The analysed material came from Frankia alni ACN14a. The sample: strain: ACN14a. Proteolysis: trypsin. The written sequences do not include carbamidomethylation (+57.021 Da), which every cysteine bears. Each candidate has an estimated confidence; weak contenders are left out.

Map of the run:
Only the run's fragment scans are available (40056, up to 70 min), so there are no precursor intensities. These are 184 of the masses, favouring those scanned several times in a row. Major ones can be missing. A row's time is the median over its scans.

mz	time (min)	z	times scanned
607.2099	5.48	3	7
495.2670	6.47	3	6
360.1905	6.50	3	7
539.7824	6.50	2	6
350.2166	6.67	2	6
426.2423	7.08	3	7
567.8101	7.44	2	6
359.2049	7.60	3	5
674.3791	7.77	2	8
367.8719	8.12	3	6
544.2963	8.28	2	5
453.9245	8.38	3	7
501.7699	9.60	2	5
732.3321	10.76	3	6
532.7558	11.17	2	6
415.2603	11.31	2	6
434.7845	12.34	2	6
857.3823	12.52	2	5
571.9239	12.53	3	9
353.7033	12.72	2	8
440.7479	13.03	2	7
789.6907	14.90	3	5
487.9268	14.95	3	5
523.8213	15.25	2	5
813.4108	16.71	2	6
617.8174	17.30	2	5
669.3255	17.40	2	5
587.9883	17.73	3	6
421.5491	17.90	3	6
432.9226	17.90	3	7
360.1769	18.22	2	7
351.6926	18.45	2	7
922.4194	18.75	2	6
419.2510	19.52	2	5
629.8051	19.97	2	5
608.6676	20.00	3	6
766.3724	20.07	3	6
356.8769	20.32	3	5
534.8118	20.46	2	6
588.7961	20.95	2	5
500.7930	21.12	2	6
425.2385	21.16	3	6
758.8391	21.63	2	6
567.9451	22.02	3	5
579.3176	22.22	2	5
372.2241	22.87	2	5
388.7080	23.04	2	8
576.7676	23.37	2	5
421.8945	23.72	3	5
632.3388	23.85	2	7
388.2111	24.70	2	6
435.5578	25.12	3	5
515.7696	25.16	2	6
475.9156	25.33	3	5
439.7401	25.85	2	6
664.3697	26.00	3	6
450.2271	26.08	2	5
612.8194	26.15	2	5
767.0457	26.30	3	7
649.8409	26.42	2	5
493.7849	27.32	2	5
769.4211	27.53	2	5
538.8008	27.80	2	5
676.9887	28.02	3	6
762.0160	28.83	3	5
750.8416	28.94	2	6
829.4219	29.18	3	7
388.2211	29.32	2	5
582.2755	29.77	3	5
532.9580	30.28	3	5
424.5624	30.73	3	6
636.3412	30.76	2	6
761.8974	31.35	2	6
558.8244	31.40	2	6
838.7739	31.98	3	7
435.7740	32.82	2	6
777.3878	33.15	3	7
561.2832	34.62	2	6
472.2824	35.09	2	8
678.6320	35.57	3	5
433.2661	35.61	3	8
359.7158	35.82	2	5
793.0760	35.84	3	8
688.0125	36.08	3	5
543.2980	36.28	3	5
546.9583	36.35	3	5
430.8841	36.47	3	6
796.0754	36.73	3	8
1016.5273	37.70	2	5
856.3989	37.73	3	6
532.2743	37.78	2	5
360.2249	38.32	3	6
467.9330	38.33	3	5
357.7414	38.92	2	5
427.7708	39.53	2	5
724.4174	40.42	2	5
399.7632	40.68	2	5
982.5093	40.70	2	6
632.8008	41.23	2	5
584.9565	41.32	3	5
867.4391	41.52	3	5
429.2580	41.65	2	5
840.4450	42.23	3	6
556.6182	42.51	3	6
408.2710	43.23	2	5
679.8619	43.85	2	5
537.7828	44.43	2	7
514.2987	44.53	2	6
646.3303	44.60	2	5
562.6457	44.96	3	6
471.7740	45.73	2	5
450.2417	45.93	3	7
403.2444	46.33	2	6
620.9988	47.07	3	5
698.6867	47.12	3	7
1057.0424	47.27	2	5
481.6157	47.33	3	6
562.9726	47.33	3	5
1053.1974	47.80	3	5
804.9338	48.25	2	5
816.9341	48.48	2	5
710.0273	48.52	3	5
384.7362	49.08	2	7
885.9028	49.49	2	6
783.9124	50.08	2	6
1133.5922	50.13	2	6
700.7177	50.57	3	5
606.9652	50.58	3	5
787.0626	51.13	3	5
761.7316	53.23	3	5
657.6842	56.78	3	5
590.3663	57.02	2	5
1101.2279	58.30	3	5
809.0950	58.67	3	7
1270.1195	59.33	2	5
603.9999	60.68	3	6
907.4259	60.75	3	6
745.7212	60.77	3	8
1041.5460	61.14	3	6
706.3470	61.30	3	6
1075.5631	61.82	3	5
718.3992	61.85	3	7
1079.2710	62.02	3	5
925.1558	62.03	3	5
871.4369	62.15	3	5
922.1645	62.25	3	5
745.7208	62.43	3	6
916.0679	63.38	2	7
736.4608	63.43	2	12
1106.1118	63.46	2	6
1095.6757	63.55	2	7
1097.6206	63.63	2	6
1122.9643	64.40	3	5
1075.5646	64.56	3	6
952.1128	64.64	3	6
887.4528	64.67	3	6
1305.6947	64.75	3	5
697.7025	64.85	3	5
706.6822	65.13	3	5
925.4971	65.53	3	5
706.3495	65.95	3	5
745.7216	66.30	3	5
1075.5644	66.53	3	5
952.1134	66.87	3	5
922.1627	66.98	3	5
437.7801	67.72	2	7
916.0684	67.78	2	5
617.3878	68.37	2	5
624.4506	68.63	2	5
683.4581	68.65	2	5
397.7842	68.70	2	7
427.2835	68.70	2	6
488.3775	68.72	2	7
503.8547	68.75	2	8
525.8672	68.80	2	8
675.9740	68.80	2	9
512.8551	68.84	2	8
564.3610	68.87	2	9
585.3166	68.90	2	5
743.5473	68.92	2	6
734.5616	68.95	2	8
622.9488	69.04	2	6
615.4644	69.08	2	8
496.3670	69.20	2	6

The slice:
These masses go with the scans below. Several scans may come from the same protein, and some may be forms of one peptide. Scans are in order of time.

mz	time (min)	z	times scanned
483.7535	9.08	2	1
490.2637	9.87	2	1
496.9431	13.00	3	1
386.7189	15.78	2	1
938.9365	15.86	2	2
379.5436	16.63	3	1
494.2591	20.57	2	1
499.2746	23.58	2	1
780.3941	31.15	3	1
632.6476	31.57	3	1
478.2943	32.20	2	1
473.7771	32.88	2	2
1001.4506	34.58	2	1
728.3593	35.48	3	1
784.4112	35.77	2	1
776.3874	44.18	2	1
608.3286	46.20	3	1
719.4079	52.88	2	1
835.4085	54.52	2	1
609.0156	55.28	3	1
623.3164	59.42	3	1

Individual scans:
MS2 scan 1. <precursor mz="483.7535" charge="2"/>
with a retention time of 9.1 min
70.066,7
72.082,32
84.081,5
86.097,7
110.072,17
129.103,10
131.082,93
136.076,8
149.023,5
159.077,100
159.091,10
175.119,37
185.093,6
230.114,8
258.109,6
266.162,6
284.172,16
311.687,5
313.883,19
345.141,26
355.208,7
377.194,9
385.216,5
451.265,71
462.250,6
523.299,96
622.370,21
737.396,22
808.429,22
Peaks accounted for: {"284.17": "y(2) +HK", "355.21": "y(3) +A", "523.30": "y(5) +PA", "622.37": "y(6) +V", "311.69": "y(6) 2+", "737.40": "y(7) +D", "808.43": "y(8) +A", "159.08": "b(2) +SA", "230.11": "b(3) +A", "345.14": "b(4) +D", "129.10": "y(1)-H2O", "266.16": "y(2)-H2O", "131.08": "a(2)", "258.11": "int(AAD)", "377.19": "int(PAAH)", "70.07": "P immonium", "72.08": "V immonium", "84.08": "K-NH3 immonium", "110.07": "H immonium"}
Suggested sequence: SAADVPAAHK
Certainty: near certain, 99%
Protein: DNA topoisomerase 1 (topA, Q0RBI4)

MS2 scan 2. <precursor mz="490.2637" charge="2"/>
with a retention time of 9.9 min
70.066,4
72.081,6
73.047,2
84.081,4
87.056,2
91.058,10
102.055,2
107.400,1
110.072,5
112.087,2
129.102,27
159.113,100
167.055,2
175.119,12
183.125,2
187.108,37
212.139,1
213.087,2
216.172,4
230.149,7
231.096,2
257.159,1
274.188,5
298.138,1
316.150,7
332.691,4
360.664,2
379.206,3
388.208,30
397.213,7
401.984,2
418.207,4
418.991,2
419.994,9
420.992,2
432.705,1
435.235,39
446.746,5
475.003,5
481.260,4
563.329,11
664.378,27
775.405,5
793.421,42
Peaks accounted for: {"175.12": "y(1) +R", "435.24": "y(3) +PY", "563.33": "y(4) +K", "664.38": "y(5) +T", "332.69": "y(5) 2+", "793.42": "y(6) +E", "397.21": "y(6) 2+", "446.75": "y(7) 2+ +V", "187.11": "b(2) +SV", "316.15": "b(3) +E", "418.21": "y(3)-NH3", "775.41": "y(6)-H2O", "388.21": "y(6)-H2O 2+", "298.14": "b(3)-H2O", "159.11": "a(2)", "481.26": "parent-H2O 2+", "212.14": "int(TK-H2O)", "213.09": "int(ET-H2O)", "230.15": "int(TK)", "231.10": "int(ET)", "70.07": "P immonium", "72.08": "V immonium", "84.08": "K-NH3 immonium", "102.06": "E immonium", "112.09": "R-NH3 immonium"}
Suggested sequence: SVETKPYR
Certainty: near certain, 99%
Protein: DNA topoisomerase 1 (topA, Q0RBI4)

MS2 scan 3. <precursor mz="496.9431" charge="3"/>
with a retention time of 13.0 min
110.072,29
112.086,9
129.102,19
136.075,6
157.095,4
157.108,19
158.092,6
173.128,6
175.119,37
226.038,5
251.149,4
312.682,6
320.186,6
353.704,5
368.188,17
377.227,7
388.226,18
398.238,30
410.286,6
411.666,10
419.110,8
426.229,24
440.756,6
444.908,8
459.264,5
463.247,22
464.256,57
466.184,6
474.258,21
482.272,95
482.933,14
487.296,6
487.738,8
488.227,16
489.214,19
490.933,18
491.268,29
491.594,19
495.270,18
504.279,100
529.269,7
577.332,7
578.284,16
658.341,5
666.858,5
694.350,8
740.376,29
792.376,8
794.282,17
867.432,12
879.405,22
Peaks accounted for: {"175.12": "y(1) +R", "320.19": "y(6) 2+", "398.24": "y(7) 2+ +R", "504.28": "y(9) 2+ +PD", "666.86": "y(12) 2+ +LPD", "444.91": "y(12) 3+", "482.27": "b(4)", "694.35": "b(6) +PD", "474.26": "b(8) 2+ +RP", "157.11": "y(1)-H2O", "158.09": "y(1)-NH3", "495.27": "y(9)-H2O 2+", "658.34": "y(12)-NH3 2+", "464.26": "b(4)-H2O", "490.93": "parent-H2O 3+", "491.27": "parent-NH3 3+", "112.09": "R-NH3 immonium"}
Suggested sequence: RLPDPDRPRPGGR
Certainty: near certain, 99%
Protein: Methyltransferase type 11 domain-containing protein (FRAAL4217, Q0RI13)

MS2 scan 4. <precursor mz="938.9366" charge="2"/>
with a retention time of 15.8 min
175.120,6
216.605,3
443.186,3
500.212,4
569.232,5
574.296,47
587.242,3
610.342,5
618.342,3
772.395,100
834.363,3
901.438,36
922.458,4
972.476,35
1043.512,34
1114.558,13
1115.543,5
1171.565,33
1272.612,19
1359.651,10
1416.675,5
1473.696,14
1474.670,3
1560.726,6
Peaks accounted for: {"175.12": "y(1) +R", "574.30": "y(6)", "772.40": "y(8) +PT", "901.44": "y(9) +E", "972.48": "y(10) +A", "1043.51": "y(11) +A", "1114.56": "y(12) +A", "1171.57": "y(13) +G", "1272.61": "y(14) +T", "1359.65": "y(15) +S", "1416.68": "y(16) +G", "1473.70": "y(17) +G", "1560.73": "y(18) +S", "834.36": "b(11)", "443.19": "b(6)-H2O", "500.21": "b(7)-H2O", "587.24": "b(8)-H2O"}
Suggested sequence: SATGSGGSTGAAAEPTPGSGTR
Certainty: near certain, 99%
Protein: DNA topoisomerase 1 (topA, Q0RBI4)

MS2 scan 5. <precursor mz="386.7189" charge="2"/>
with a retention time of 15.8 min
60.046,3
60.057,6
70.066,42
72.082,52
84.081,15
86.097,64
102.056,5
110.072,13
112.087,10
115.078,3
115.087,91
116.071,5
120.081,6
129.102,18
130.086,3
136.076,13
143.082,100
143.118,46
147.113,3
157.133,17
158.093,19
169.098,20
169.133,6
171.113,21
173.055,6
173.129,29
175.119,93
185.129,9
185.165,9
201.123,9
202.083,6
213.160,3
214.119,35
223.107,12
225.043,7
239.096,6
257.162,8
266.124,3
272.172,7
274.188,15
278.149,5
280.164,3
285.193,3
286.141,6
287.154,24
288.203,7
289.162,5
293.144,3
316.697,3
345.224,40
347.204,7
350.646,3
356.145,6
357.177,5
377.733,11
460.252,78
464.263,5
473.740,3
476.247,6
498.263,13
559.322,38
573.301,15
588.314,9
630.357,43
Peaks accounted for: {"175.12": "y(1) +R", "274.19": "y(2) +V", "345.22": "y(3) +A", "460.25": "y(4) +D", "559.32": "y(5) +V", "280.16": "y(5) 2+", "630.36": "y(6) +A", "143.08": "b(2) +AA", "214.12": "b(3) +A", "158.09": "y(1)-NH3", "257.16": "y(2)-NH3", "115.09": "a(2)", "143.12": "int(AV-CO)", "171.11": "int(AV)", "286.14": "int(AVD)", "357.18": "int(AAVD)", "72.08": "V immonium", "112.09": "R-NH3 immonium"}
Suggested sequence: AAAVDAVR
Certainty: near certain, 99%
Protein: Extradiol ring-cleavage dioxygenase class III enzyme subunit B domain-containing protein (FRAAL5711, Q0RDX3)

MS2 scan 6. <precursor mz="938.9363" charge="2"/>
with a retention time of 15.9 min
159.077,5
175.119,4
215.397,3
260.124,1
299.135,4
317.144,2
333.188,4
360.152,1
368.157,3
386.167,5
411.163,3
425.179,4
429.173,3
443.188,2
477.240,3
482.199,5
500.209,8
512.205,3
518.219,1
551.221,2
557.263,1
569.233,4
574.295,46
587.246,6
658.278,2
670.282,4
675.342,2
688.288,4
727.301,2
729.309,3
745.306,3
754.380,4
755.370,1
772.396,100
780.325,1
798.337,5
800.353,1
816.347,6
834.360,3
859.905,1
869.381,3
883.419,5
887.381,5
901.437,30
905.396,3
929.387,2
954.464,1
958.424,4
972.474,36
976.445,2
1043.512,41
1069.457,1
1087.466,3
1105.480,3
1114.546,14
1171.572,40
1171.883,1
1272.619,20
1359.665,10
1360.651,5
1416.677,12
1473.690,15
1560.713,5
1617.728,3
The same precursor as scan 4 and at about the same time. Shared peaks include scan 4's y(10), y(11), y(12), y(13), y(14), y(16), y(17) and y(18).
Peaks accounted for: {"175.12": "y(1) +R", "333.19": "y(3) +GT", "477.24": "y(5) +GS", "574.30": "y(6) +P", "675.34": "y(7) +T", "772.40": "y(8) +P", "901.44": "y(9) +E", "972.47": "y(10) +A", "1043.51": "y(11) +A", "1114.55": "y(12) +A", "1171.57": "y(13) +G", "1272.62": "y(14) +T", "1416.68": "y(16) +GS", "1473.69": "y(17) +G", "1560.71": "y(18) +S", "859.91": "y(20) 2+ +TG", "159.08": "b(2) +SA", "260.12": "b(3) +T", "317.14": "b(4) +G", "518.22": "b(7) +SGG", "834.36": "b(11)", "905.40": "b(12) +A", "1105.48": "b(14) +AE", "557.26": "y(6)-NH3", "754.38": "y(8)-H2O", "755.37": "y(8)-NH3", "883.42": "y(9)-H2O", "954.46": "y(10)-H2O", "299.14": "b(4)-H2O", "386.17": "b(5)-H2O", "443.19": "b(6)-H2O", "500.21": "b(7)-H2O", "587.25": "b(8)-H2O", "688.29": "b(9)-H2O", "745.31": "b(10)-H2O", "816.35": "b(11)-H2O", "887.38": "b(12)-H2O", "958.42": "b(13)-H2O", "1087.47": "b(14)-H2O"}
Suggested sequence: SATGSGGSTGAAAEPTPGSGTR
Certainty: near certain, 99%
Protein: DNA topoisomerase 1 (topA, Q0RBI4)

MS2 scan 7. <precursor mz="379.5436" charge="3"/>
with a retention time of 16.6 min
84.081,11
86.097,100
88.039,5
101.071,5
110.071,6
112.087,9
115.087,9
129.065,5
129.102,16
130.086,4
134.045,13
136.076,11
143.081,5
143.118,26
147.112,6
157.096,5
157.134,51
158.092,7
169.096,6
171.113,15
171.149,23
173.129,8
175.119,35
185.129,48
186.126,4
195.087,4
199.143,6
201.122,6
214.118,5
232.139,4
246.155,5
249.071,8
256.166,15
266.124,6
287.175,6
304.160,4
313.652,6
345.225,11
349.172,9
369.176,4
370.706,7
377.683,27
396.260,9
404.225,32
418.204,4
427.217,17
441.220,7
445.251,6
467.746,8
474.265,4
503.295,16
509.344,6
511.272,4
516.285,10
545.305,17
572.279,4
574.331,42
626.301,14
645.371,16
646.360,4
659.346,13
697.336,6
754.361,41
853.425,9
Peaks accounted for: {"175.12": "y(1) +R", "304.16": "y(2) +E", "441.22": "y(3) +H", "626.30": "y(5) +GQ", "313.65": "y(5) 2+", "697.34": "y(6) +A", "349.17": "y(6) 2+", "754.36": "y(7) +G", "377.68": "y(7) 2+", "853.43": "y(8) +V", "427.22": "y(8) 2+", "185.13": "b(2) +LA", "158.09": "y(1)-NH3", "467.75": "y(9)-H2O 2+", "157.13": "a(2)", "129.07": "int(GA)", "129.10": "int(VG-CO)", "143.12": "int(AV-CO)", "157.10": "int(VG)", "171.11": "int(AV)", "171.15": "int(VV-CO)", "199.14": "int(VV)", "256.17": "int(VVG)", "266.12": "int(QH)", "86.10": "L/I immonium", "101.07": "Q immonium", "110.07": "H immonium", "112.09": "R-NH3 immonium"}
Suggested sequence: LAVVGAGQHER
Certainty: near certain, 99%
Protein: Methyltransferase type 11 domain-containing protein (FRAAL4217, Q0RI13)

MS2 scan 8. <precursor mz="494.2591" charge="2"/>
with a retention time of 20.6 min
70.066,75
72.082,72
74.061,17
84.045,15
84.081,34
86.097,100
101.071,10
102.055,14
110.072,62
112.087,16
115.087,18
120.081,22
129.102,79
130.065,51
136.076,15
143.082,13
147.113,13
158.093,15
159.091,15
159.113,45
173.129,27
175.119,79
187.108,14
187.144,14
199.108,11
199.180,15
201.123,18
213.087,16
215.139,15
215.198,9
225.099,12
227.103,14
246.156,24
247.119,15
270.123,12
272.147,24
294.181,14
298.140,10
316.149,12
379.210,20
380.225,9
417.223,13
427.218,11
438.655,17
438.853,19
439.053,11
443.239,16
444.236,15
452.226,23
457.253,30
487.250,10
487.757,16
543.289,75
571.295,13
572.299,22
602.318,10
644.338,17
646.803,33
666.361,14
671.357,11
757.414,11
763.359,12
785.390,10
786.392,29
Peaks accounted for: {"175.12": "y(1) +R", "246.16": "y(2) +A", "543.29": "y(5) +PAE", "272.15": "y(5) 2+", "644.34": "y(6) +T", "757.41": "y(7) +L", "379.21": "y(7) 2+", "158.09": "y(1)-NH3", "213.09": "b(2)-H2O", "427.22": "b(4)-H2O", "102.06": "a(1)", "298.14": "int(PAE)", "70.07": "P immonium", "74.06": "T immonium", "84.05": "E-H2O immonium", "86.10": "L/I immonium", "112.09": "R-NH3 immonium"}
Suggested sequence: ETLTPAEAR
Certainty: near certain, 99%
Protein: Methyltransferase type 11 domain-containing protein (FRAAL4217, Q0RI13)

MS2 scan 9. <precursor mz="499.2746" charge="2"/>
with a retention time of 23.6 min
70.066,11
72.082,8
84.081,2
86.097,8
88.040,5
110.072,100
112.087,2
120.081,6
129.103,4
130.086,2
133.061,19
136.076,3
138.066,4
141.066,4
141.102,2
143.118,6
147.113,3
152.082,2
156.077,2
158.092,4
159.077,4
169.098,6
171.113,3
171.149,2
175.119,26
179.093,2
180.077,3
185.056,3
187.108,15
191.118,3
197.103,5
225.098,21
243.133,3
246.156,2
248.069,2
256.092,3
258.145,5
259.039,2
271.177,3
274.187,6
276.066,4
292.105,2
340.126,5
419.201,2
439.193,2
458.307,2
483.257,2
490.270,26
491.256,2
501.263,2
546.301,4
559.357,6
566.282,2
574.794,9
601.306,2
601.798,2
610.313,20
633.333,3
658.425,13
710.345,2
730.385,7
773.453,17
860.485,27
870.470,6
Peaks accounted for: {"175.12": "y(1) +R", "458.31": "y(4) +AVL", "559.36": "y(5) +T", "658.43": "y(6) +V", "773.45": "y(7) +D", "860.49": "y(8) +S", "225.10": "b(2) +HS", "340.13": "b(3) +D", "439.19": "b(4) +V", "710.35": "b(7) +TAV", "158.09": "y(1)-NH3", "271.18": "y(2)-NH3", "197.10": "a(2)", "490.27": "parent-H2O 2+", "143.12": "int(AV-CO)", "171.11": "int(AV)", "72.08": "V immonium", "86.10": "L/I immonium", "88.04": "D immonium", "110.07": "H immonium", "112.09": "R-NH3 immonium"}
Suggested sequence: HSDVTAVLR
Certainty: near certain, 99%
Protein: Methyltransferase type 11 domain-containing protein (FRAAL4217, Q0RI13)

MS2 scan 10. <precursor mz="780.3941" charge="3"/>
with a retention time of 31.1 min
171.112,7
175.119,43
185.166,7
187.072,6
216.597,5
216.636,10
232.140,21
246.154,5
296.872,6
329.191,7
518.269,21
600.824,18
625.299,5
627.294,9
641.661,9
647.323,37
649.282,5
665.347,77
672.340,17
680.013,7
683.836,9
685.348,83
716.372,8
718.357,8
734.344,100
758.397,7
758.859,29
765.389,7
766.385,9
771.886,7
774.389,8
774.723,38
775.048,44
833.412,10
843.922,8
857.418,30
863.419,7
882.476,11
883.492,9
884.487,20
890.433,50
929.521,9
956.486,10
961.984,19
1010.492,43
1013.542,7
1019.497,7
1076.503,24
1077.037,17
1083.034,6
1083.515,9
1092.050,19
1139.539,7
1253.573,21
Peaks accounted for: {"175.12": "y(1) +R", "216.64": "y(3) 2+ +TR", "600.82": "y(10) 2+", "665.35": "y(11) 2+ +E", "843.92": "y(14) 2+ +EID", "685.35": "y(17) 3+ +NPR", "171.11": "b(2) +AV", "1010.49": "b(9)", "1139.54": "b(10) +E", "1253.57": "b(11) +N", "627.29": "b(11) 2+", "683.84": "b(12) 2+ +L", "1083.03": "b(19) 2+", "672.34": "y(5)-NH3", "857.42": "y(7)-NH3", "956.49": "y(8)-NH3", "961.98": "y(16)-NH3 2+", "774.39": "parent-H2O 3+", "774.72": "parent-NH3 3+"}
Suggested sequence: AVDNPREIDENLVNAQETRR
Certainty: very likely, 90%
Protein: DNA topoisomerase 1 (topA, Q0RBI4)

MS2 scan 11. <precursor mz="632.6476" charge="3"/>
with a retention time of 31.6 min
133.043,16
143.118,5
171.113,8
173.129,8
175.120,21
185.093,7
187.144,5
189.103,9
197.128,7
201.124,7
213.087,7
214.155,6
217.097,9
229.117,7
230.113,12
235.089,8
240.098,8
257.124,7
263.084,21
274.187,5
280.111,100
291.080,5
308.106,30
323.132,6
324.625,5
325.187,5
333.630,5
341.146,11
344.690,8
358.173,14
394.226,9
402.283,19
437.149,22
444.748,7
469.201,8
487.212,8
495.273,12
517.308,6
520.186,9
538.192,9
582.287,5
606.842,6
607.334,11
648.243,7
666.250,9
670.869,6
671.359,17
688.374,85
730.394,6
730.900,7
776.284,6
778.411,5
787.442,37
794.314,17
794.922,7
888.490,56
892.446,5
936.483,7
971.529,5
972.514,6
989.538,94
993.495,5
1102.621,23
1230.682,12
Peaks accounted for: {"175.12": "y(1) +R", "274.19": "y(2) +V", "402.28": "y(3) +K", "517.31": "y(4) +D", "688.37": "y(6) +GN", "344.69": "y(6) 2+", "787.44": "y(7) +V", "394.23": "y(7) 2+", "888.49": "y(8) +T", "444.75": "y(8) 2+", "989.54": "y(9) +T", "495.27": "y(9) 2+", "1102.62": "y(10) +I", "1230.68": "y(11) +Q", "730.39": "y(13) 2+ +TQ", "794.92": "y(14) 2+ +E", "308.11": "b(2) +CF", "437.15": "b(3) +E", "538.19": "b(4) +T", "666.25": "b(5) +Q", "794.31": "b(6) +Q", "971.53": "y(9)-H2O", "972.51": "y(9)-NH3", "606.84": "y(11)-H2O 2+", "607.33": "y(11)-NH3 2+", "670.87": "y(12)-H2O 2+", "520.19": "b(4)-H2O", "648.24": "b(5)-H2O", "133.04": "a(1)", "280.11": "a(2)", "173.13": "int(TV-CO)", "201.12": "int(TV)", "230.11": "int(TQ)", "257.12": "int(QQ)", "358.17": "int(TQQ)", "487.21": "int(ETQQ)", "730.90": "y(13) 2+ isotope"}
Suggested sequence: CFETQQITTVGNDKVR
Certainty: near certain, 99%
Protein: VWFA domain-containing protein (FRAAL0748, Q0RSN9)

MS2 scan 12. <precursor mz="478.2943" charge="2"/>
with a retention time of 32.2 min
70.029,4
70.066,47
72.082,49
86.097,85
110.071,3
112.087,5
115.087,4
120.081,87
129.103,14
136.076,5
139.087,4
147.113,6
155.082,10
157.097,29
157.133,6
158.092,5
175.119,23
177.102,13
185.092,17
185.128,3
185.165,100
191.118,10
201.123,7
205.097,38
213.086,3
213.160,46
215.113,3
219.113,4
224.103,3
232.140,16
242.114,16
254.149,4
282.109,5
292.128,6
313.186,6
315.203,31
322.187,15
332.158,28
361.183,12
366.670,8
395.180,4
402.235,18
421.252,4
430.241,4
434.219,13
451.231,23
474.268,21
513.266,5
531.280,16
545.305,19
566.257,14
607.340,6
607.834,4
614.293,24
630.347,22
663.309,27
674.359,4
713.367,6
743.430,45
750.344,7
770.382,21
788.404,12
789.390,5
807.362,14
Peaks accounted for: {"147.11": "y(1) +K", "315.20": "y(3) +PA", "402.24": "y(4) +S", "531.28": "y(5) +E", "630.35": "y(6) +V", "743.43": "y(7) +I", "213.16": "b(2) +LV", "129.10": "y(1)-H2O", "201.12": "y(2)-NH3", "513.27": "y(5)-H2O", "185.17": "a(2)", "157.10": "int(SP-CO)", "185.09": "int(SP)", "70.07": "P immonium", "72.08": "V immonium", "86.10": "L/I immonium"}
Suggested sequence: LVIVESPAK
Certainty: near certain, 99%
Protein: DNA topoisomerase 1 (topA, Q0RBI4)
Probably mixed in: AFLRGENVAIEGR (3+), giving y(1) 175.12, b(2) 219.11, y(2) 232.14, y(3) 361.18, y(4) 474.27, y(5) 545.31, b(6) 674.36, b(7) 788.40

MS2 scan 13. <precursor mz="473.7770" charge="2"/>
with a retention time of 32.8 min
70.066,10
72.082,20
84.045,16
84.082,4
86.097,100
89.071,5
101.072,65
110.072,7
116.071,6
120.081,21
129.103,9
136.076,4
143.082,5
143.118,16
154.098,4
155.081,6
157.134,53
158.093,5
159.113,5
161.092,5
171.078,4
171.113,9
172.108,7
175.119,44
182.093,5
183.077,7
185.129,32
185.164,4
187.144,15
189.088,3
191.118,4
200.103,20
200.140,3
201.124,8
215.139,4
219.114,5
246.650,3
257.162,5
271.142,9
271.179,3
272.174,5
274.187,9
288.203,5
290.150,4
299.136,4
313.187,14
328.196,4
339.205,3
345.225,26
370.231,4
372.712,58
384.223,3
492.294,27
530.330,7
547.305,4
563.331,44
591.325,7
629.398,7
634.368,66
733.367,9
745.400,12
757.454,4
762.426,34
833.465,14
Peaks accounted for: {"175.12": "y(1) +R", "274.19": "y(2) +V", "345.23": "y(3) +A", "492.29": "y(4) +F", "246.65": "y(4) 2+", "563.33": "y(5) +A", "634.37": "y(6) +A", "762.43": "y(7) +Q", "833.47": "y(8) +A", "185.13": "b(2) +LA", "313.19": "b(3) +Q", "384.22": "b(4) +A", "158.09": "y(1)-NH3", "257.16": "y(2)-NH3", "328.20": "y(3)-NH3", "745.40": "y(7)-NH3", "157.13": "a(2)", "143.08": "int(AA)", "143.12": "int(AV-CO)", "171.11": "int(AV)", "172.11": "int(AQ-CO)", "191.12": "int(AF-CO)", "200.10": "int(AQ)", "219.11": "int(AF)", "271.14": "int(AQA)", "290.15": "int(AAF)", "72.08": "V immonium", "84.05": "Q-NH3 immonium", "86.10": "L/I immonium", "101.07": "Q immonium", "120.08": "F immonium"}
Suggested sequence: LAQAAFAVR
Certainty: near certain, 99%
Protein: DNA topoisomerase 1 (topA, Q0RBI4)

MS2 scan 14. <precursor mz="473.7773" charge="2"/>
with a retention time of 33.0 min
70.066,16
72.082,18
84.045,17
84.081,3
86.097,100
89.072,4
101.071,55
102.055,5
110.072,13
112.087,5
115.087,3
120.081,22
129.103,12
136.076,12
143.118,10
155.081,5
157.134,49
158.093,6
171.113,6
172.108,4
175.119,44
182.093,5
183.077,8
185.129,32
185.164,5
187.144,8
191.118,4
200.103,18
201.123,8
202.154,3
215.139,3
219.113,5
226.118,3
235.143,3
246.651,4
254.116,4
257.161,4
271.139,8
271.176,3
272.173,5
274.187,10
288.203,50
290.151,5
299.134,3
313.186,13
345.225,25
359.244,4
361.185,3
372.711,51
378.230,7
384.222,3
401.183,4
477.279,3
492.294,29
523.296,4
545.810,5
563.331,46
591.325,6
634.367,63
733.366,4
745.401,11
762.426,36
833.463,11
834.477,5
Same precursor as scan 13 and at about the same time. Recurring here: that scan's y(2), y(3), y(4), y(4) 2+, y(5), y(6), y(7) and y(8).
Peaks accounted for: {"175.12": "y(1) +R", "274.19": "y(2) +V", "345.23": "y(3) +A", "492.29": "y(4) +F", "246.65": "y(4) 2+", "563.33": "y(5) +A", "634.37": "y(6) +A", "762.43": "y(7) +Q", "833.46": "y(8) +A", "185.13": "b(2) +LA", "313.19": "b(3) +Q", "384.22": "b(4) +A", "158.09": "y(1)-NH3", "257.16": "y(2)-NH3", "745.40": "y(7)-NH3", "157.13": "a(2)", "143.12": "int(AV-CO)", "171.11": "int(AV)", "172.11": "int(AQ-CO)", "191.12": "int(AF-CO)", "200.10": "int(AQ)", "219.11": "int(AF)", "271.14": "int(AQA)", "290.15": "int(AAF)", "361.19": "int(AAFA)", "72.08": "V immonium", "84.05": "Q-NH3 immonium", "86.10": "L/I immonium", "101.07": "Q immonium", "112.09": "R-NH3 immonium", "120.08": "F immonium"}
Suggested sequence: LAQAAFAVR
Certainty: near certain, 99%
Protein: DNA topoisomerase 1 (topA, Q0RBI4)

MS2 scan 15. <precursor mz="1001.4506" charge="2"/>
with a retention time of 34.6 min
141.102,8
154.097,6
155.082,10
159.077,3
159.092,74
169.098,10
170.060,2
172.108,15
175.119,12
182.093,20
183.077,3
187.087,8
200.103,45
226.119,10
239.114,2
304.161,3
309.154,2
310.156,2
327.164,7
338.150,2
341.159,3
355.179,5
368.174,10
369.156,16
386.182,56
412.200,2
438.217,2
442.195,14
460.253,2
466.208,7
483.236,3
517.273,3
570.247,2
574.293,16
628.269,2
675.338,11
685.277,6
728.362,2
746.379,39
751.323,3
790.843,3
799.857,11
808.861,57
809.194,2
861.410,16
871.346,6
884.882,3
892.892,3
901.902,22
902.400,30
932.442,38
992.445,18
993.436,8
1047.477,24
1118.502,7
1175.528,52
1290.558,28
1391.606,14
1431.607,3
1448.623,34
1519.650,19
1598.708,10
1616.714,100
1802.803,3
Peaks accounted for: {"175.12": "y(1) +R", "304.16": "y(2) +E", "460.25": "y(4) +GV", "517.27": "y(5) +G", "574.29": "y(6) +G", "675.34": "y(7) +T", "746.38": "y(8) +A", "861.41": "y(9) +D", "932.44": "y(10) +A", "1047.48": "y(11) +D", "1118.50": "y(12) +A", "1175.53": "y(13) +G", "1290.56": "y(14) +D", "1391.61": "y(15) +T", "1448.62": "y(16) +G", "1519.65": "y(17) +A", "1616.71": "y(18) +P", "808.86": "y(18) 2+", "1802.80": "y(19) +W", "901.90": "y(19) 2+", "200.10": "b(2) +QA", "386.18": "b(3) +W", "483.24": "b(4) +P", "728.36": "y(8)-H2O", "1431.61": "y(16)-NH3", "751.32": "y(17)-H2O 2+", "1598.71": "y(18)-H2O", "799.86": "y(18)-H2O 2+", "892.89": "y(19)-H2O 2+", "182.09": "b(2)-H2O", "183.08": "b(2)-NH3", "368.17": "b(3)-H2O", "369.16": "b(3)-NH3", "466.21": "b(4)-NH3", "172.11": "a(2)", "992.45": "parent-H2O 2+", "141.10": "int(PA-CO)", "159.08": "int(GT)", "169.10": "int(PA)", "226.12": "int(PAG)", "327.16": "int(PAGT)", "355.18": "int(AWP)", "412.20": "int(WPAG)", "442.20": "int(PAGTD)", "159.09": "W immonium", "902.40": "y(19) 2+ isotope"}
Suggested sequence: QAWPAGTDGADADATGGGVER
Certainty: near certain, 99%
Protein: DNA topoisomerase 1 (topA, Q0RBI4)

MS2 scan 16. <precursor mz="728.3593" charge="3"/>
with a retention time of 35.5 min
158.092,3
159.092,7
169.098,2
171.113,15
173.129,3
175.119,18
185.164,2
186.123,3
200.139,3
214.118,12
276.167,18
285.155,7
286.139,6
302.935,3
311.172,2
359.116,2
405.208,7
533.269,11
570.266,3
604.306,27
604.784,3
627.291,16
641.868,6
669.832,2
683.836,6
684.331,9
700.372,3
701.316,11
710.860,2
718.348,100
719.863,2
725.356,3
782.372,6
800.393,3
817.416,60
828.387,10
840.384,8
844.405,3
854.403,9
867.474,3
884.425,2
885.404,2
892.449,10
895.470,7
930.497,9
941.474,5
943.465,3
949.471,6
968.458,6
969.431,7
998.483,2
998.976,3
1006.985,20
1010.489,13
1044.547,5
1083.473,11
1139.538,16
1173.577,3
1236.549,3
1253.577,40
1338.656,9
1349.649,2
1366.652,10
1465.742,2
Relative to scan 10, the neutral mass is about 156.10 Da lighter. Shared peaks include scan 10's b(2), b(9), b(10), b(11), b(11) 2+, b(12) 2+ and y(1).
Peaks accounted for: {"175.12": "y(1) +R", "276.17": "y(2) +T", "405.21": "y(3) +E", "533.27": "y(4) +Q", "604.31": "y(5) +A", "718.35": "y(6) +N", "817.42": "y(7) +V", "930.50": "y(8) +L", "1044.55": "y(9) +N", "1173.58": "y(10) +E", "892.45": "y(15) 2+", "949.47": "y(16) 2+ +N", "1006.99": "y(17) 2+ +D", "171.11": "b(2) +AV", "286.14": "b(3) +D", "782.37": "b(7)", "895.47": "b(8) +I", "1010.49": "b(9) +D", "1139.54": "b(10) +E", "570.27": "b(10) 2+", "1253.58": "b(11) +N", "627.29": "b(11) 2+", "1366.65": "b(12) +L", "683.84": "b(12) 2+", "1465.74": "b(13) +V", "158.09": "y(1)-NH3", "701.32": "y(6)-NH3", "800.39": "y(7)-NH3", "998.48": "y(17)-NH3 2+", "1236.55": "b(11)-NH3", "1349.65": "b(12)-NH3", "867.47": "a(8)", "1338.66": "a(12)", "186.12": "int(VN-CO)", "214.12": "int(VN)", "285.16": "int(VNA)", "684.33": "b(12) 2+ isotope", "998.98": "y(17)-NH3 2+ isotope"}
Suggested sequence: AVDNPREIDENLVNAQETR
Certainty: near certain, 99%
Protein: DNA topoisomerase 1 (topA, Q0RBI4)

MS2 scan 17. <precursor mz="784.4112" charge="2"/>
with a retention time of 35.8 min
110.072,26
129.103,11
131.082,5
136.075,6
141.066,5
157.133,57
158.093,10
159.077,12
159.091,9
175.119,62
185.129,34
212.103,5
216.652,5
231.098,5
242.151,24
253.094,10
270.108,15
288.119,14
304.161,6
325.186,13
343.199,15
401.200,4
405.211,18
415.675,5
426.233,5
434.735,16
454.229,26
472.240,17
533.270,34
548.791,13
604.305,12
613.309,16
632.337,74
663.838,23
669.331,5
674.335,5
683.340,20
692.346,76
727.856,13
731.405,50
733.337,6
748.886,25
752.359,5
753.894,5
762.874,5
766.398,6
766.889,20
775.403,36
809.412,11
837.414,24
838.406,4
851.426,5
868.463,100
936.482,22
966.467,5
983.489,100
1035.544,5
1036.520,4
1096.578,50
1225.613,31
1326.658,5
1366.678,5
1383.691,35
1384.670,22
Peaks accounted for: {"175.12": "y(1) +R", "304.16": "y(2) +E", "405.21": "y(3) +T", "533.27": "y(4) +Q", "632.34": "y(5) +V", "731.41": "y(6) +V", "868.46": "y(7) +H", "434.74": "y(7) 2+", "983.49": "y(8) +D", "1096.58": "y(9) +I", "548.79": "y(9) 2+", "1225.61": "y(10) +E", "613.31": "y(10) 2+", "1326.66": "y(11) +T", "663.84": "y(11) 2+", "1383.69": "y(12) +G", "692.35": "y(12) 2+", "748.89": "y(13) 2+ +L", "185.13": "b(2) +AL", "242.15": "b(3) +G", "343.20": "b(4) +T", "472.24": "b(5) +E", "837.41": "b(8) +IDH", "936.48": "b(9) +V", "1035.54": "b(10) +V", "158.09": "y(1)-NH3", "851.43": "y(7)-NH3", "966.47": "y(8)-NH3", "604.31": "y(10)-H2O 2+", "1366.68": "y(12)-NH3", "683.34": "y(12)-H2O 2+", "325.19": "b(4)-H2O", "454.23": "b(5)-H2O", "157.13": "a(2)", "809.41": "a(8)", "775.40": "parent-H2O 2+", "131.08": "int(GT-CO)", "141.07": "int(GT-H2O)", "159.08": "int(GT)", "231.10": "int(TE)", "253.09": "int(DH)", "270.11": "int(GTE-H2O)", "288.12": "int(GTE)", "110.07": "H immonium"}
Suggested sequence: ALGTEIDHVVQTER
Certainty: near certain, 99%
Protein: VWFA domain-containing protein (FRAAL0748, Q0RSN9)

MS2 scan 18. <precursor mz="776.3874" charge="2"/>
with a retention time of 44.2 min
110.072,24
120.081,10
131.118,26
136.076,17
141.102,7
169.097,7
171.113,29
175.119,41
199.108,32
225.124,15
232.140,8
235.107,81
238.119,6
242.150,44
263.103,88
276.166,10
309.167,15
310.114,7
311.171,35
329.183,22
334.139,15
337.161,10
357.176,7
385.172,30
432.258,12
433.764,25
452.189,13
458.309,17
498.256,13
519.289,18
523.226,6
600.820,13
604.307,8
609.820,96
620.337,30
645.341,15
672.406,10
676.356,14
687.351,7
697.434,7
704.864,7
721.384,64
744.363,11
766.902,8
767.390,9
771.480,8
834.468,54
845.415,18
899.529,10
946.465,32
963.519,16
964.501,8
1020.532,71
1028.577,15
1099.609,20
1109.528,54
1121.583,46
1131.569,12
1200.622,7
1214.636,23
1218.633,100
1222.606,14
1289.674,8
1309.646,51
Peaks accounted for: {"175.12": "y(1) +R", "276.17": "y(2) +T", "432.26": "y(4) +GV", "519.29": "y(5) +S", "620.34": "y(6) +T", "721.38": "y(7) +T", "834.47": "y(8) +L", "963.52": "y(9) +E", "1020.53": "y(10) +G", "1121.58": "y(11) +T", "1218.63": "y(12) +P", "609.82": "y(12) 2+", "1289.67": "y(13) +A", "645.34": "y(13) 2+", "263.10": "b(2) +DF", "334.14": "b(3) +A", "1200.62": "y(12)-H2O", "600.82": "y(12)-H2O 2+", "235.11": "a(2)", "141.10": "int(AP-CO)", "169.10": "int(AP)", "171.11": "int(PT-CO)", "199.11": "int(PT)", "385.17": "int(PTGE)", "498.26": "int(PTGEL)", "120.08": "F immonium"}
Suggested sequence: DFAPTGELTTSGVTR
Certainty: near certain, 99%
Protein: DNA topoisomerase 1 (topA, Q0RBI4)

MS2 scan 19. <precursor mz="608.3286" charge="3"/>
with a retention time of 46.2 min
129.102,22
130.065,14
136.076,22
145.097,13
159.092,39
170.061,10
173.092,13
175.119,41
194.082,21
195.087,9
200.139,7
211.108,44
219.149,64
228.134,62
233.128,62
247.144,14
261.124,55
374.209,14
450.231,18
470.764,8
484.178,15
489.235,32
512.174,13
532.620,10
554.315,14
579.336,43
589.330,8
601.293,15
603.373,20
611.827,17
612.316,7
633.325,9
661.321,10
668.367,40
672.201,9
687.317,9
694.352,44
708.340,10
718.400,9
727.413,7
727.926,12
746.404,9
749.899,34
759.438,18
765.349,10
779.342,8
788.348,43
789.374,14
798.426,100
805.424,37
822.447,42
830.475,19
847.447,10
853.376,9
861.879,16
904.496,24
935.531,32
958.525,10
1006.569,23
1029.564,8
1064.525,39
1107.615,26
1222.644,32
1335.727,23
Peaks accounted for: {"175.12": "y(1) +R", "694.35": "y(6)", "822.45": "y(7) +K", "935.53": "y(8) +L", "1006.57": "y(9) +A", "1107.62": "y(10) +T", "554.32": "y(10) 2+", "1222.64": "y(11) +D", "611.83": "y(11) 2+", "1335.73": "y(12) +L", "668.37": "y(12) 2+", "749.90": "y(13) 2+ +Y", "798.43": "y(14) 2+ +P", "532.62": "y(14) 3+", "228.13": "b(2) +VQ", "805.42": "y(7)-NH3", "211.11": "b(2)-NH3", "200.14": "a(2)", "145.10": "int(TA-CO)", "173.09": "int(TA)", "233.13": "int(PY-CO)", "261.12": "int(PY)", "374.21": "int(PYL)", "489.24": "int(PYLD)", "661.32": "int(PYLDTA)", "136.08": "Y immonium"}
Suggested sequence: VQPYLDTALKDGAYIR
Certainty: near certain, 99%
Protein: VWFA domain-containing protein (FRAAL0748, Q0RSN9)

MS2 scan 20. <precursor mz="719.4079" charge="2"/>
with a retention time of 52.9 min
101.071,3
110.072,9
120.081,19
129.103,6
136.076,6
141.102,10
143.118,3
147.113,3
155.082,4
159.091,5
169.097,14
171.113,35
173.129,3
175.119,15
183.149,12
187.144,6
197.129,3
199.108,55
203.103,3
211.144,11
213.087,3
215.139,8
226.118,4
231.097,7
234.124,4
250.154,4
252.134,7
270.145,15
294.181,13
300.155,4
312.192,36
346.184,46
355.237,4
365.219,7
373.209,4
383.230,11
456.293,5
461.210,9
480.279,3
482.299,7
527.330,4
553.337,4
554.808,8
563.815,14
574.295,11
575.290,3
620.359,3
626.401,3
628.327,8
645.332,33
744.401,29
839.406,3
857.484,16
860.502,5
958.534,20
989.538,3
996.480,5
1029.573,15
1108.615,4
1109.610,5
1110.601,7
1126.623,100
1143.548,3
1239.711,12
Peaks accounted for: {"175.12": "y(1) +R", "346.18": "y(3) +GN", "461.21": "y(4) +D", "574.30": "y(5) +L", "645.33": "y(6) +A", "744.40": "y(7) +V", "857.48": "y(8) +L", "958.53": "y(9) +T", "1029.57": "y(10) +A", "1126.62": "y(11) +P", "563.82": "y(11) 2+", "1239.71": "y(12) +L", "620.36": "y(12) 2+", "199.11": "b(2) +TP", "312.19": "b(3) +L", "480.28": "b(5) +PA", "1108.62": "y(11)-H2O", "554.81": "y(11)-H2O 2+", "294.18": "b(3)-H2O", "171.11": "a(2)", "141.10": "int(PA-CO)", "169.10": "int(PA)", "183.15": "int(PL-CO)", "187.14": "int(TL-CO)", "197.13": "int(TL-H2O)", "211.14": "int(PL)", "215.14": "int(TL)", "252.13": "int(PAT-H2O)", "270.15": "int(PAT)", "300.16": "int(ALD)", "383.23": "int(LPAT)", "482.30": "int(PATLV)", "553.34": "int(PATLVA)", "1109.61": "y(11)-H2O isotope"}
Suggested sequence: TPLPATLVALDGNR
Certainty: near certain, 99%
Protein: DNA topoisomerase 1 (topA, Q0RBI4)
Probably mixed in: TEFAESFVAPAIR (2+), giving b(2) 231.10, y(4) 456.29, y(5) 527.33, y(6) 626.40, y(8) 860.50, y(9) 989.54

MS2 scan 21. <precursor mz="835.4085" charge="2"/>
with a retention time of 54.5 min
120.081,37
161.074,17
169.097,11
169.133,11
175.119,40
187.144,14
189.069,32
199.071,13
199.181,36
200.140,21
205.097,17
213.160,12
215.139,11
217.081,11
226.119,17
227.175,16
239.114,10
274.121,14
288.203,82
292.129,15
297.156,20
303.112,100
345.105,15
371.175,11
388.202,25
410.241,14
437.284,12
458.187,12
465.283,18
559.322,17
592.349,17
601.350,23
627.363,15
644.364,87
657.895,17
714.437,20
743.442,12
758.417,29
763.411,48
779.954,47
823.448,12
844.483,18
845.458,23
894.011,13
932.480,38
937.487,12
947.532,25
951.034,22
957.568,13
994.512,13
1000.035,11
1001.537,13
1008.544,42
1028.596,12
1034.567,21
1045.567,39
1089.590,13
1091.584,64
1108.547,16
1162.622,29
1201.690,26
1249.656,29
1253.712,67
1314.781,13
Peaks accounted for: {"175.12": "y(1) +R", "288.20": "y(2) +L", "559.32": "y(5) +GVD", "763.41": "y(7) +GF", "947.53": "y(9) +LA", "1034.57": "y(10) +S", "1091.58": "y(11) +G", "1162.62": "y(12) +A", "1249.66": "y(13) +S", "205.10": "b(2) +FG", "292.13": "b(3) +S", "274.12": "b(3)-H2O", "120.08": "F immonium"}
Suggested sequence: FGSESAGSLAGFGVDLR
Certainty: very likely, 90%
Protein: Extradiol ring-cleavage dioxygenase class III enzyme subunit B domain-containing protein (FRAAL5711, Q0RDX3)

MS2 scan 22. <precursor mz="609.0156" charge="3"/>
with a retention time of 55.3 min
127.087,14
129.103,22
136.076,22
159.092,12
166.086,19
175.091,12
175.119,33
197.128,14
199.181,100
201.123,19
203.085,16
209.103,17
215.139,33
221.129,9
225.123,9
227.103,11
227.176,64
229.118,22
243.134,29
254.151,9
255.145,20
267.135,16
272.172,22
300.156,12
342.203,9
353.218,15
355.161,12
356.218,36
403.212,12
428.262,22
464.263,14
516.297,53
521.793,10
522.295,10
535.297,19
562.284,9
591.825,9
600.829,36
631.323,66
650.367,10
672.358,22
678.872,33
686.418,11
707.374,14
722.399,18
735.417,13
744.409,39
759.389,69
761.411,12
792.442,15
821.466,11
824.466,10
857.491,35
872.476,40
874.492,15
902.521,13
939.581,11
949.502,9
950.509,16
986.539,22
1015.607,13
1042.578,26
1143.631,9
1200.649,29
Peaks accounted for: {"175.12": "y(1) +R", "464.26": "y(4) +FAA", "535.30": "y(5) +A", "672.36": "y(6) +H", "759.39": "y(7) +S", "872.48": "y(8) +I", "1042.58": "y(10) +GL", "521.79": "y(10) 2+", "1143.63": "y(11) +T", "1200.65": "y(12) +G", "600.83": "y(12) 2+", "650.37": "y(13) 2+ +V", "678.87": "y(14) 2+ +G", "735.42": "y(15) 2+ +I", "227.18": "b(2) +LL", "356.22": "b(3) +E", "591.83": "y(12)-H2O 2+", "199.18": "a(2)", "201.12": "int(IS)", "209.10": "int(HA)", "215.14": "int(LE-CO)", "225.12": "int(LE-H2O)", "243.13": "int(LE)", "300.16": "int(EIG)", "522.30": "y(10) 2+ isotope"}
Suggested sequence: LLEIGVGTGLISHAFAAR
Certainty: near certain, 99%
Protein: Methyltransferase type 11 domain-containing protein (FRAAL4217, Q0RI13)

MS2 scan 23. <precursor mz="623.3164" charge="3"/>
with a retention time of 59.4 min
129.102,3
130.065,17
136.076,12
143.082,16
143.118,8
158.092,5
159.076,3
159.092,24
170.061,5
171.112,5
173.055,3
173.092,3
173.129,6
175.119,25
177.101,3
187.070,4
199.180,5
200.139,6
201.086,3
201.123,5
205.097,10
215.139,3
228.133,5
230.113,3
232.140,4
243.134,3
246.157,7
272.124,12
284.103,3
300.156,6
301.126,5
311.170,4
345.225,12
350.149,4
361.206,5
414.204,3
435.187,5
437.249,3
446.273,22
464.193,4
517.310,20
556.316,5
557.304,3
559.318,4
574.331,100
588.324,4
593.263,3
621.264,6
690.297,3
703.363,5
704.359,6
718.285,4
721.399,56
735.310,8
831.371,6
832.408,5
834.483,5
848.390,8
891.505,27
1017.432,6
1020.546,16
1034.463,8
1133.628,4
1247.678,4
Peaks accounted for: {"175.12": "y(1) +R", "246.16": "y(2) +A", "345.23": "y(3) +V", "446.27": "y(4) +T", "517.31": "y(5) +A", "574.33": "y(6) +G", "721.40": "y(7) +F", "361.21": "y(7) 2+", "834.48": "y(8) +L", "891.51": "y(9) +G", "1020.55": "y(10) +E", "1133.63": "y(11) +I", "1247.68": "y(12) +N", "143.08": "b(2) +AA", "272.12": "b(3) +E", "435.19": "b(4) +Y", "621.26": "b(5) +W", "735.31": "b(6) +N", "848.39": "b(7) +I", "1034.46": "b(9) +EG", "158.09": "y(1)-NH3", "556.32": "y(6)-H2O", "557.30": "y(6)-NH3", "437.25": "y(9)-H2O 2+", "718.29": "b(6)-NH3", "831.37": "b(7)-NH3", "1017.43": "b(9)-NH3", "143.12": "int(GL-CO)", "159.08": "int(EG-CO)", "171.11": "int(GL)", "173.09": "int(AT)", "173.13": "int(TV-CO)", "177.10": "int(FG-CO)", "187.07": "int(EG)", "200.14": "int(NI-CO)", "201.09": "int(AE)", "201.12": "int(TV)", "205.10": "int(FG)", "215.14": "int(IE-CO)", "228.13": "int(NI)", "230.11": "int(GAT)", "243.13": "int(IE)", "300.16": "int(IEG)", "350.15": "int(YW)", "464.19": "int(YWN)", "136.08": "Y immonium", "159.09": "W immonium"}
Suggested sequence: AAEYWNIEGLFGATVAR
Certainty: near certain, 99%
Protein: DNA topoisomerase 1 (topA, Q0RBI4)

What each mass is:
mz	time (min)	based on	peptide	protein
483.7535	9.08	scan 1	SAADVPAAHK	topA
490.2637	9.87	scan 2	SVETKPYR	topA
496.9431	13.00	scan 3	RLPDPDRPRPGGR	Methyltransferase type 11 domain-containing protein (Q0RI13)
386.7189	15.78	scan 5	AAAVDAVR	Extradiol ring-cleavage dioxygenase class III enzyme subunit B domain-containing protein (Q0RDX3)
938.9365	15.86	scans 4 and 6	SATGSGGSTGAAAEPTPGSGTR	topA
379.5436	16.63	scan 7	LAVVGAGQHER	Methyltransferase type 11 domain-containing protein (Q0RI13)
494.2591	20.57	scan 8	ETLTPAEAR	Methyltransferase type 11 domain-containing protein (Q0RI13)
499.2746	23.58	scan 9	HSDVTAVLR	Methyltransferase type 11 domain-containing protein (Q0RI13)
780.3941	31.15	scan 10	AVDNPREIDENLVNAQETRR	topA
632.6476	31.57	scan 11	CFETQQITTVGNDKVR	VWFA domain-containing protein (Q0RSN9)
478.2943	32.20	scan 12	LVIVESPAK	topA
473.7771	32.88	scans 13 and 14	LAQAAFAVR	topA
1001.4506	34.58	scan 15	QAWPAGTDGADADATGGGVER	topA
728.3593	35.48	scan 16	AVDNPREIDENLVNAQETR	topA
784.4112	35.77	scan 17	ALGTEIDHVVQTER	VWFA domain-containing protein (Q0RSN9)
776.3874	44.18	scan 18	DFAPTGELTTSGVTR	topA
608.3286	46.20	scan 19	VQPYLDTALKDGAYIR	VWFA domain-containing protein (Q0RSN9)
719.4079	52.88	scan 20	TPLPATLVALDGNR	topA
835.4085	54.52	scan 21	FGSESAGSLAGFGVDLR	Extradiol ring-cleavage dioxygenase class III enzyme subunit B domain-containing protein (Q0RDX3)
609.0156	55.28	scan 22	LLEIGVGTGLISHAFAAR	Methyltransferase type 11 domain-containing protein (Q0RI13)
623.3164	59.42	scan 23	AAEYWNIEGLFGATVAR	topA

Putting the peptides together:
- Scans 1, 2, 4, 6, 10, 12, 13, 14, 15, 16, 18, 20 and 23: 11 peptides of DNA topoisomerase 1 (topA, Q0RBI4). These scans cover residues 25-55, 82-91, 176-195, 242-293, 299-313 and 326-342 of its 1036 residues.
- Scans 3, 7, 8, 9 and 22: 5 peptides of Methyltransferase type 11 domain-containing protein (FRAAL4217, Q0RI13). These scans cover residues 40-57, 129-148, 190-198 and 230-242 of its 271 residues.
- Scans 5 and 21: 2 peptides of Extradiol ring-cleavage dioxygenase class III enzyme subunit B domain-containing protein (FRAAL5711, Q0RDX3). These scans cover residues 29-36 and 58-74 of its 277 residues.
- Scans 11, 17 and 19: 3 peptides of VWFA domain-containing protein (FRAAL0748, Q0RSN9). These scans cover residues 63-78, 119-132 and 201-216 of its 249 residues.